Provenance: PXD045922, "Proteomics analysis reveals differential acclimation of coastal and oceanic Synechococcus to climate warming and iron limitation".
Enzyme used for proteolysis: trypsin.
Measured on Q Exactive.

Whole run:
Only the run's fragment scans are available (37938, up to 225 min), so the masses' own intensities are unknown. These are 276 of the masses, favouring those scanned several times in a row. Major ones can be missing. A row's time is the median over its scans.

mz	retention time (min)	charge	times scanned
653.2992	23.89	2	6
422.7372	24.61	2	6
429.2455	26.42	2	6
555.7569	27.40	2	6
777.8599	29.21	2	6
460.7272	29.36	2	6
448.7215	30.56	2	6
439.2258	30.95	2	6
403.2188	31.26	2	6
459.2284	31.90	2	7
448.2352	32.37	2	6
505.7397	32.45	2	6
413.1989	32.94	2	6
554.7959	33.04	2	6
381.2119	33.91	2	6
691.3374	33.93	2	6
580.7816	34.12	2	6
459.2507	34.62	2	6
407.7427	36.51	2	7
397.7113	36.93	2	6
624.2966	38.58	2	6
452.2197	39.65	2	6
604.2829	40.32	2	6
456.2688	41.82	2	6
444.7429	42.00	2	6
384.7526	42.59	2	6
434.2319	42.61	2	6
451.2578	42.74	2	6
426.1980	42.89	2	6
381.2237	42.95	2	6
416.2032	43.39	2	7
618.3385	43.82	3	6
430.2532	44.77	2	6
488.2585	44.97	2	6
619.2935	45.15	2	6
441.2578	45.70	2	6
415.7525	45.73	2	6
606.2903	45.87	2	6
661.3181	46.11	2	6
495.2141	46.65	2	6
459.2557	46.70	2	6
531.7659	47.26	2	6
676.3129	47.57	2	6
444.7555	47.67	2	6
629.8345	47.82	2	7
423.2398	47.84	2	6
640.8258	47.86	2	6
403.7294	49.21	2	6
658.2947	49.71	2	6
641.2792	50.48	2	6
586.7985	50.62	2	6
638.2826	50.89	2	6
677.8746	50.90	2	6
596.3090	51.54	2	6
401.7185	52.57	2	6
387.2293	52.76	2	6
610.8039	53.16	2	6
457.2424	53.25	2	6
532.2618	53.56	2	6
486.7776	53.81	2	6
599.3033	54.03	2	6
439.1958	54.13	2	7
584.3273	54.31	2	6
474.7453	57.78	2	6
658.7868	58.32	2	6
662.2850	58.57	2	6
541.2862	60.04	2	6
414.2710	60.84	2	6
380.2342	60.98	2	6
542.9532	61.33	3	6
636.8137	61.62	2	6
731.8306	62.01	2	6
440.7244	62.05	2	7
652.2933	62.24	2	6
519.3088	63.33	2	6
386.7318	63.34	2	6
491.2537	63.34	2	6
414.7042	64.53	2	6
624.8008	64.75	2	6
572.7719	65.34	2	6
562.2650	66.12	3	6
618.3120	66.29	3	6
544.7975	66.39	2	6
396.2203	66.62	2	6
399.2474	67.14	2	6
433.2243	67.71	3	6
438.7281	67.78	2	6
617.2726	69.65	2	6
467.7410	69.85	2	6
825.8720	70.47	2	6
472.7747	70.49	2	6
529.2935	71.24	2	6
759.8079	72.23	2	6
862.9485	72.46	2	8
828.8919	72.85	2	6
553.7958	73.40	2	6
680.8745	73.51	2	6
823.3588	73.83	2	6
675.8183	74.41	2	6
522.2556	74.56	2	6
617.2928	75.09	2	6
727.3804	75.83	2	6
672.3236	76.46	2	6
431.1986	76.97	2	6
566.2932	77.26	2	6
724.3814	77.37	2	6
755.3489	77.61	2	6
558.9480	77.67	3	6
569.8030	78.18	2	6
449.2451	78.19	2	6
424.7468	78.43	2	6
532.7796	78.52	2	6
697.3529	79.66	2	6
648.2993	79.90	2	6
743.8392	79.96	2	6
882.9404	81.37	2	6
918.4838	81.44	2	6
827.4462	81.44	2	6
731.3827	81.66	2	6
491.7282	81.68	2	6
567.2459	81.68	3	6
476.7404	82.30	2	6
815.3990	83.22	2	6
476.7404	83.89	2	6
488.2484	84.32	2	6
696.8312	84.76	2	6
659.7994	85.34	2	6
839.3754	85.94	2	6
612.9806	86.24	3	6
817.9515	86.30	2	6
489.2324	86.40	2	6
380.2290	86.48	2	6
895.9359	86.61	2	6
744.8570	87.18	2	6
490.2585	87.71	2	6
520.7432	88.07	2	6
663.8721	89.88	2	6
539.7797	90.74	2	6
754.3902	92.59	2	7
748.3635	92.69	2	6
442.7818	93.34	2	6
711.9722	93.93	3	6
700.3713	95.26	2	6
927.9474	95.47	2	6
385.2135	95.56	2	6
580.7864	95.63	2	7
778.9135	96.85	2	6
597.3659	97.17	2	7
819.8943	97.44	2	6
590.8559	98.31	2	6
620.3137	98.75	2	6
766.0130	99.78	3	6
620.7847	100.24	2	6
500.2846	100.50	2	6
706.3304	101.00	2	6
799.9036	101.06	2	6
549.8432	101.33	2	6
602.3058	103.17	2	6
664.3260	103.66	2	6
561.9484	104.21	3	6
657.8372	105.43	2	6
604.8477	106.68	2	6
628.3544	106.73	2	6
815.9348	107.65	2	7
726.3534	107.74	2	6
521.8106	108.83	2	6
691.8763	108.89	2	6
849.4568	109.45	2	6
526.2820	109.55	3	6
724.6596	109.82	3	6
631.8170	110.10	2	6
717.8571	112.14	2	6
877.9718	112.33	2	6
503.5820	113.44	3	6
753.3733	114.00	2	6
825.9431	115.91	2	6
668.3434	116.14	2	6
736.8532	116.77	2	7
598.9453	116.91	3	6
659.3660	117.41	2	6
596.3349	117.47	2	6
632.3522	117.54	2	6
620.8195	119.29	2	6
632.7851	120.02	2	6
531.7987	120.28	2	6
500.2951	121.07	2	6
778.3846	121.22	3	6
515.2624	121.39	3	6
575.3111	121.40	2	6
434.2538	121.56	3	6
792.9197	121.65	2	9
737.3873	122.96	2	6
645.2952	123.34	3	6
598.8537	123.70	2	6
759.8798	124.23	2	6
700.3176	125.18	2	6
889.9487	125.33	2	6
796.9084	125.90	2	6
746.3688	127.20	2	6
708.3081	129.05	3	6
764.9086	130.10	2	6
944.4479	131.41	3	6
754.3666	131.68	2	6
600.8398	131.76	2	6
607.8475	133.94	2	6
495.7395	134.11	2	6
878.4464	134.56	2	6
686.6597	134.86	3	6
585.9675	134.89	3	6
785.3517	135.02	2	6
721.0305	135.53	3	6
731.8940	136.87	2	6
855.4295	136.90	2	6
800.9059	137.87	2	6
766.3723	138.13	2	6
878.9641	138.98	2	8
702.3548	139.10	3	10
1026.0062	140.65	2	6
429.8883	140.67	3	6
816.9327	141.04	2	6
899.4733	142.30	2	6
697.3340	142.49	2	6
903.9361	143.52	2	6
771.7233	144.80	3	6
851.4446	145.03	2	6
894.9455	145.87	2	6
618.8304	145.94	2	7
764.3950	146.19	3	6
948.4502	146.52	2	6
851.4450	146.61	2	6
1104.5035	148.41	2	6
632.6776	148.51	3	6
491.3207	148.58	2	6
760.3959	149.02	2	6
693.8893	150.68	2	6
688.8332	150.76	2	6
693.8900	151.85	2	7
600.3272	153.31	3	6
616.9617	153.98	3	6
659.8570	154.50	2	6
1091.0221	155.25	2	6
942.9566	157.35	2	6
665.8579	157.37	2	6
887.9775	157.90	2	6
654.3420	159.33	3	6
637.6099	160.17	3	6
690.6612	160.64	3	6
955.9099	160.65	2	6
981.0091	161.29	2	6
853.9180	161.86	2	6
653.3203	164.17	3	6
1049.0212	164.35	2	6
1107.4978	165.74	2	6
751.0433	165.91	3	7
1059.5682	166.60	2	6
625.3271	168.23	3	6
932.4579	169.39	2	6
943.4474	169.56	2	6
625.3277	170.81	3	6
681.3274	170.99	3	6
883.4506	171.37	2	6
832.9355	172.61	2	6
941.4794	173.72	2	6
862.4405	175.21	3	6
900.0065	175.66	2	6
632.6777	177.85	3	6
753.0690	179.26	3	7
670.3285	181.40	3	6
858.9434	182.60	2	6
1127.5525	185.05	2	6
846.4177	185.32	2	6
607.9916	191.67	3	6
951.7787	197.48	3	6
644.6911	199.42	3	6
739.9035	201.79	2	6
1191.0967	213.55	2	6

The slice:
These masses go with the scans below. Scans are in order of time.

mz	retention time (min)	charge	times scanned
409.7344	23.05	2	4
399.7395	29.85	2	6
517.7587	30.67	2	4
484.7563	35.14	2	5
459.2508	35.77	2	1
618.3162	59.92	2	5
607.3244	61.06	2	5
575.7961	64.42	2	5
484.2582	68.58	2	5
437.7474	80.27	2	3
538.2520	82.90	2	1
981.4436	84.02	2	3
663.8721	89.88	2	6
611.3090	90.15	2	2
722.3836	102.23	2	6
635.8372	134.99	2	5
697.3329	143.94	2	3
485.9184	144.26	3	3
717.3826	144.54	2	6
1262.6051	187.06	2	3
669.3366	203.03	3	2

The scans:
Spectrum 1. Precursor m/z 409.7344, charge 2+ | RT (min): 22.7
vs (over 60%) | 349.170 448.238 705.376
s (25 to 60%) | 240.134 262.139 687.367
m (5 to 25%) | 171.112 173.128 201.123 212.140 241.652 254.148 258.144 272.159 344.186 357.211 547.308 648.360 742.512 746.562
Shortlist:
  IGTVVSDK [99%]
Matched peaks: y2 262.139 | y3 349.170 | y4 448.238 | y5 547.308 | y6 648.360 | y7 705.376 | b2 171.112 | b3 272.159 | y7-H2O 687.367 | y7-H2O^2 344.186 | b3-H2O 254.148 | internal TV-CO 173.128 | internal TV 201.123 | internal GTV-H2O 240.134 | internal GTV 258.144 | internal GTVV 357.211

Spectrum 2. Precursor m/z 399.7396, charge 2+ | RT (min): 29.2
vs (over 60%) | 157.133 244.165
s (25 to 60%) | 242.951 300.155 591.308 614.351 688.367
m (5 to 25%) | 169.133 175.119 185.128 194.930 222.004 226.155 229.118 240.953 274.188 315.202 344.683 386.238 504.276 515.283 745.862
Shortlist:
  ALVEAAPK [99%]
Matched peaks: y2 244.165 | y3 315.202 | y4 386.238 | y5 515.283 | y6 614.351 | b2 185.128 | y2-H2O 226.155 | a2 157.133 | internal VE 229.118 | internal VEA 300.155

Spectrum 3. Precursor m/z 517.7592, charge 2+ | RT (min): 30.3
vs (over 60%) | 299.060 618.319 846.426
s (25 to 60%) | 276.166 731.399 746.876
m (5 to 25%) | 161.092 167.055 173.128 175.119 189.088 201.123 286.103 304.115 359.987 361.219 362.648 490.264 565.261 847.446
Shortlist:
  TSDLQEVSR [99%]
Matched peaks: y1 175.119 | y3 361.219 | y4 490.264 | y5 618.319 | y6 731.399 | y7 846.426 | b2 189.088 | b3 304.115 | b3-H2O 286.103 | a2 161.092

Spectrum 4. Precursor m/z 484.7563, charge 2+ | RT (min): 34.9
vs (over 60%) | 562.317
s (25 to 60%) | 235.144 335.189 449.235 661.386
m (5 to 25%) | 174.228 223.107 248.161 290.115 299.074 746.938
Shortlist:
  GSYVLNSTK [99%]
Matched peaks: y2 248.161 | y3 335.189 | y4 449.235 | y5 562.317 | y6 661.386 | b3-H2O 290.115

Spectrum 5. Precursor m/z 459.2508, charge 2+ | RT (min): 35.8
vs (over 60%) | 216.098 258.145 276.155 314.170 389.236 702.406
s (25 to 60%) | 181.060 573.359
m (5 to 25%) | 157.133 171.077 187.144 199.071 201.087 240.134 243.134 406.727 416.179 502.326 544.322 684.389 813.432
Shortlist:
  SQEAILEK [99%]
Matched peaks: y2 276.155 | y3 389.236 | y4 502.326 | y5 573.359 | y6 702.406 | b2 216.098 | b4 416.179 | y2-H2O 258.145 | y6-H2O 684.389 | y7-NH3 813.432 | y7-H2O^2 406.727 | b2-NH3 199.071 | internal EA 201.087 | internal LE 243.134 | internal EAI 314.170

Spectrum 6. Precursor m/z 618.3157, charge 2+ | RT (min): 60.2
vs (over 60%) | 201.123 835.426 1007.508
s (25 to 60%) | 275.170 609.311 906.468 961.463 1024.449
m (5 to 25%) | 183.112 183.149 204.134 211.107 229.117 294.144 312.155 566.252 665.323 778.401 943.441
Shortlist:
  EVTAGLVGPDAGK, carrying a sodium ion in place of a proton (+21.982 Da) at an undetermined site [90%]
Matched peaks: y2 204.134 | y3 275.170 | y6 566.252 | y7 665.323 | y8 778.401 | y9 835.426 | y10 906.468 | y11 1007.508 | b2 229.117 | b10 961.463 | b2-H2O 211.107 | b3-H2O 312.155 | b10-H2O 943.441 | a2 201.123 | parent-H2O^2 609.311

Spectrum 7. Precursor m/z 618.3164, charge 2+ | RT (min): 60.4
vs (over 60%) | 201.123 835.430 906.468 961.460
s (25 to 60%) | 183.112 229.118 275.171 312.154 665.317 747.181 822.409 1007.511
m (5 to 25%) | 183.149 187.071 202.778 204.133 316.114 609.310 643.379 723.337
Same precursor as scan 6 and at about the same time. Shared peaks include scan 6's b2, b10, y2, y3, y7, y9, y10 and y11.
Shortlist:
  EVTAGLVGPDAGK with a sodium ion in place of a proton (+21.982 Da) (unlocalised) [90%]
Matched peaks: y2 204.133 | y3 275.171 | y7 665.317 | y9 835.430 | y10 906.468 | y11 1007.511 | b2 229.118 | b10 961.460 | b3-H2O 312.154 | a2 201.123 | parent-H2O^2 609.310

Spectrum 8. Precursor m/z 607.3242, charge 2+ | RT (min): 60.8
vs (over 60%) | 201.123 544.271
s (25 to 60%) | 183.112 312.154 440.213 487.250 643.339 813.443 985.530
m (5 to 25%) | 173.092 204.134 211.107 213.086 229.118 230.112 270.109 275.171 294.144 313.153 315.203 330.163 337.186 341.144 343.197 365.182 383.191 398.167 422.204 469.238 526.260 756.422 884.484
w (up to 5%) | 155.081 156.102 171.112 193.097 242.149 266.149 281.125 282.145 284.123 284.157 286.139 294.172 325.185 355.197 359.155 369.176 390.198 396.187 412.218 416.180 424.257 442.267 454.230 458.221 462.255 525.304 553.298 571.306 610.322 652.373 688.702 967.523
Compared with scan 6, this peptide measures about 21.98 Da lighter. The peaks in common include that scan's b2, y2 and y3. Shifted by that mass: that scan's y6 to 544.271, y7 to 643.339, y8 to 756.422, y9 to 813.443, y10 to 884.484.
Shortlist:
  EVTAGLVGPDAGK [99%]
Matched peaks: y2 204.134 | y3 275.171 | y4 390.198 | y5 487.250 | y6 544.271 | y7 643.339 | y8 756.422 | y9 813.443 | y10 884.484 | y11 985.530 | b2 229.118 | b3 330.163 | b5 458.221 | b6 571.306 | y5-H2O 469.238 | y6-H2O 526.260 | y11-H2O 967.523 | b2-H2O 211.107 | b3-H2O 312.154 | b4-H2O 383.191 | b5-H2O 440.213 | b6-H2O 553.298 | a2 201.123 | internal GP 155.081 | internal GL 171.112 | internal TA 173.092 | internal PD 213.086 | internal TAG 230.112 | internal AGL 242.149 | internal GPD 270.109 | internal PDA 284.123 | internal GPDA 341.144 | internal TAGL 343.197 | internal VGPD 369.176

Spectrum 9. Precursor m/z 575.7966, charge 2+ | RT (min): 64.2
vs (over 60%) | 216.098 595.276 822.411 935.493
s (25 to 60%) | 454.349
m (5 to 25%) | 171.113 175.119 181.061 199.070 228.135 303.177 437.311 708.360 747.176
Shortlist:
  SQLNIYEQR [99%]
Matched peaks: y1 175.119 | y2 303.177 | y4 595.276 | y5 708.360 | y6 822.411 | y7 935.493 | b2 216.098 | b2-NH3 199.070 | internal LN 228.135

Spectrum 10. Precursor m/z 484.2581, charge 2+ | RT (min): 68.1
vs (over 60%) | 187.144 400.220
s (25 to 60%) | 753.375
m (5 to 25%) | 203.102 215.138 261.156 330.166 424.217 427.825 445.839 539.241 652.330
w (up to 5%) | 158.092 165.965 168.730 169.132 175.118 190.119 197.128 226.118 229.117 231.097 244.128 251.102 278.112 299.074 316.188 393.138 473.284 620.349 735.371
Shortlist:
  TLTLDYNK [99%]
Matched peaks: y2 261.156 | y3 424.217 | y4 539.241 | y5 652.330 | y6 753.375 | b2 215.138 | b3 316.188 | y2-NH3 244.128 | y6-H2O 735.371 | b2-H2O 197.128 | a2 187.144 | internal LD 229.117 | internal YN 278.112 | internal TLD 330.166 | internal DYN 393.138

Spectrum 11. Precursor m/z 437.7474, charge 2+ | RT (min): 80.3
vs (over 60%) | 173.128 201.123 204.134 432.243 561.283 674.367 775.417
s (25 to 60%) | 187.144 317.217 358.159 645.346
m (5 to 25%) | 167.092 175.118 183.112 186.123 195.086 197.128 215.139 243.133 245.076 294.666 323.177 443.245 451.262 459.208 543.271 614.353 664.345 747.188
Shortlist:
  VTLEDLGK [99%]
Matched peaks: y2 204.134 | y3 317.217 | y4 432.243 | y5 561.283 | y6 674.367 | y7 775.417 | b2 201.123 | b4 443.245 | y2-H2O 186.123 | y5-H2O 543.271 | b2-H2O 183.112 | a2 173.128 | internal TL-CO 187.144 | internal TL-H2O 197.128 | internal TL 215.139 | internal LE 243.133 | internal ED 245.076 | internal LED 358.159 | internal TLED 459.208

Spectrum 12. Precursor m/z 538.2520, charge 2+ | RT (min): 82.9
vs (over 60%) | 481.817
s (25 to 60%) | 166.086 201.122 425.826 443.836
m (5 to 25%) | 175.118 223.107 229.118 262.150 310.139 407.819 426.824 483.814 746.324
Shortlist: unidentified

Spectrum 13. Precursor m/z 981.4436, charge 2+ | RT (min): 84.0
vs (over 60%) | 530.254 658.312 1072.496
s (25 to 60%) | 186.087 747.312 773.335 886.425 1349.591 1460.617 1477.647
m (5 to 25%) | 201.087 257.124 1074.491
Shortlist:
  GQAEVQNYADIDGAPEER [99%]
Matched peaks: y4 530.254 | y6 658.312 | y7 773.335 | y8 886.425 | y12 1349.591 | y13 1477.647 | b2 186.087 | b3 257.124 | y13-NH3 1460.617 | internal AE 201.087

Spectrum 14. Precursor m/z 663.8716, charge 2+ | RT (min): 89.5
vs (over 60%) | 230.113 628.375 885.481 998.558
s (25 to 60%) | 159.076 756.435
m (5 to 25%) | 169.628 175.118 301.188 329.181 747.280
Shortlist:
  SAAVLEQPVLGSR [99%]
Matched peaks: y1 175.118 | y6 628.375 | y7 756.435 | y8 885.481 | y9 998.558 | b2 159.076 | b3 230.113 | b4 329.181 | a4 301.188

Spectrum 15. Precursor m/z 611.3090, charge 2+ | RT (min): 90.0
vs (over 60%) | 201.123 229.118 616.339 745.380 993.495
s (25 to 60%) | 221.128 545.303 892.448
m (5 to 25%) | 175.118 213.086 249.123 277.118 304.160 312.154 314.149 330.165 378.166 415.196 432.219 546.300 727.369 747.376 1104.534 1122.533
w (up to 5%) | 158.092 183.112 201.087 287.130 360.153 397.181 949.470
Shortlist:
  VETFEALQER [99%]
Matched peaks: y1 175.118 | y2 304.160 | y3 432.219 | y4 545.303 | y5 616.339 | y6 745.380 | y7 892.448 | y8 993.495 | y9 1122.533 | b2 229.118 | b3 330.165 | y1-NH3 158.092 | y3-NH3 415.196 | y6-H2O 727.369 | y9-H2O 1104.534 | b3-H2O 312.154 | a2 201.123 | internal EA 201.087 | internal TF-CO 221.128 | internal TF 249.123 | internal FE 277.118 | internal ETF-H2O 360.153 | internal ETF 378.166

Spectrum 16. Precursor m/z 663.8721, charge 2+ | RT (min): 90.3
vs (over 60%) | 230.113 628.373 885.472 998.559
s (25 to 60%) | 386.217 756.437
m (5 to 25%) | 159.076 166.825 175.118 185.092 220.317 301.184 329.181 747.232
Same precursor as scan 14. Recurring here: scan 14's b2, b3, b4, y1, y6, y7, y8 and y9.
Shortlist:
  SAAVLEQPVLGSR [99%]
Matched peaks: y1 175.118 | y6 628.373 | y7 756.437 | y8 885.472 | y9 998.559 | b2 159.076 | b3 230.113 | b4 329.181 | a4 301.184

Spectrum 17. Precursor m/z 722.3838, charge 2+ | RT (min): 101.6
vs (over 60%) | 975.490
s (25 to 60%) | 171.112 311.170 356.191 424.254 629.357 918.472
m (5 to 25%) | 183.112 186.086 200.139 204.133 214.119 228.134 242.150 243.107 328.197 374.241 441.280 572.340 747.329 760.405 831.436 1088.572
Shortlist:
  LGANIGSAMGPTGLGK [99%]
Matched peaks: y2 204.133 | y4 374.241 | y6 572.340 | y7 629.357 | y8 760.405 | y9 831.436 | y10 918.472 | y11 975.490 | y12 1088.572 | b2 171.112 | b3 242.150 | b4 356.191 | a4 328.197 | internal AN 186.086 | internal NI-CO 200.139 | internal NI 228.134 | internal GAN 243.107

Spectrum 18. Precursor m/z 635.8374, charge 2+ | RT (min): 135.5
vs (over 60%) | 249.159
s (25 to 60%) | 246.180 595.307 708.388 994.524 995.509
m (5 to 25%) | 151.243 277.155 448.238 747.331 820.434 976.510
Shortlist:
  LYGTQLFSDVK [99%]
Matched peaks: y2 246.180 | y4 448.238 | y5 595.307 | y6 708.388 | y9 994.524 | b2 277.155 | y9-H2O 976.510 | a2 249.159

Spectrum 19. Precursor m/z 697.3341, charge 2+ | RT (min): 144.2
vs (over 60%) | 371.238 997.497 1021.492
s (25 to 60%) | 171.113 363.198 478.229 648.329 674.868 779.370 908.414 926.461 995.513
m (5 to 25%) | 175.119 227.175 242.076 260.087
Shortlist:
  GDSLLEMAVDTSR [99%]
Matched peaks: y1 175.119 | y3 363.198 | y4 478.229 | y6 648.329 | y7 779.370 | y8 908.414 | y9 1021.492 | b3 260.087 | b3-H2O 242.076 | internal AV 171.113 | internal LL 227.175

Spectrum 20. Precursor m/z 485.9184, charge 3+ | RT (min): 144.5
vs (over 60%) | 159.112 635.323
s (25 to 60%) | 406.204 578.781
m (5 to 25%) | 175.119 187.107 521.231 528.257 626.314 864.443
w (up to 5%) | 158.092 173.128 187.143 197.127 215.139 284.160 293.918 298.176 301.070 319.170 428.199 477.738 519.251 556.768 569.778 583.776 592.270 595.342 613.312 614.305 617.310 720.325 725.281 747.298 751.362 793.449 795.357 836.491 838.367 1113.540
Shortlist: none found

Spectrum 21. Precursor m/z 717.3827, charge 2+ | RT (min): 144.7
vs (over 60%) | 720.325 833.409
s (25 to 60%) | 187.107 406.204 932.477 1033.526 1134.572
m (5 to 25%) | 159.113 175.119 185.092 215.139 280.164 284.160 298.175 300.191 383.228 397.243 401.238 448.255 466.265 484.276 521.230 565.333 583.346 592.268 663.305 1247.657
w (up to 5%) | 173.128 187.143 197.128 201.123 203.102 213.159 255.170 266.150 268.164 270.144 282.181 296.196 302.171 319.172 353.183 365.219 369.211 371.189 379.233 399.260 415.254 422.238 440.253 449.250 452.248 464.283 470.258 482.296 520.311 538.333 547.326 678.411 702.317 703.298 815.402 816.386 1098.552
Shortlist:
  SVITTVVGAADSASR [90%]
Matched peaks: y1 175.119 | y9 833.409 | y10 932.477 | y11 1033.526 | y12 1134.572 | y13 1247.657 | b2 187.107 | b3 300.191 | b4 401.238 | y9-H2O 815.402 | y9-NH3 816.386 | b3-H2O 282.181 | b4-H2O 383.228 | b5-H2O 484.276 | b6-H2O 583.346 | a2 159.113 | internal TV-CO 173.128 | internal TT-H2O 185.092 | internal IT-CO 187.143 | internal IT-H2O 197.128 | internal TV 201.123 | internal TT 203.102 | internal VI 213.159 | internal IT 215.139 | internal TTV-H2O 284.160 | internal TTV 302.171 | internal VITT 415.254

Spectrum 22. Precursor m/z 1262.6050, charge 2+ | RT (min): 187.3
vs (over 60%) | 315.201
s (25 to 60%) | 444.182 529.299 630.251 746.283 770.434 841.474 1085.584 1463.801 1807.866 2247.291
Shortlist:
  AGAEGFNAASGEYVDMLAAGIVDPAK [60%]
Matched peaks: y3 315.201 | y5 529.299 | y8 770.434 | y9 841.474 | y11 1085.584 | b7-NH3 630.251

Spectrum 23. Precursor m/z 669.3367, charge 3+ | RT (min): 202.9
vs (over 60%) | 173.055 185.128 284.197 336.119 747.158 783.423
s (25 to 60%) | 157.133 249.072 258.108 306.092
Shortlist:
  ALVLGEEALATIQEVYGDD [90%]
Matched peaks: y2 249.072 | y3 306.092 | b2 185.128 | b3 284.197 | b8 783.423 | a2 157.133 | internal GD 173.055 | internal QE 258.108 | internal YGD 336.119

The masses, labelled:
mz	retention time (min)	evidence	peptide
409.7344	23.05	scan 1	IGTVVSDK
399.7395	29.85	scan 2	ALVEAAPK
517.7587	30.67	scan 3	TSDLQEVSR
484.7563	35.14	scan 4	GSYVLNSTK
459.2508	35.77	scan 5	SQEAILEK
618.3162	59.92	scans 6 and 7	EVTAGLVGPDAGK, carrying a sodium ion in place of a proton (+21.982 Da) at an undetermined site
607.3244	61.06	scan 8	EVTAGLVGPDAGK
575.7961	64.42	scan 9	SQLNIYEQR
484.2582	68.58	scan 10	TLTLDYNK
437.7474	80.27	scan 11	VTLEDLGK
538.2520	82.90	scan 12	unlabelled
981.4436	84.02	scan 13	GQAEVQNYADIDGAPEER
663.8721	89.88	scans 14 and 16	SAAVLEQPVLGSR
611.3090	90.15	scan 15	VETFEALQER
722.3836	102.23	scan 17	LGANIGSAMGPTGLGK
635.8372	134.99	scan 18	LYGTQLFSDVK
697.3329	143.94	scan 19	GDSLLEMAVDTSR
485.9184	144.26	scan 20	unlabelled
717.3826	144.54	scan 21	SVITTVVGAADSASR
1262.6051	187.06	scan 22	AGAEGFNAASGEYVDMLAAGIVDPAK (uncertain)
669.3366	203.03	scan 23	ALVLGEEALATIQEVYGDD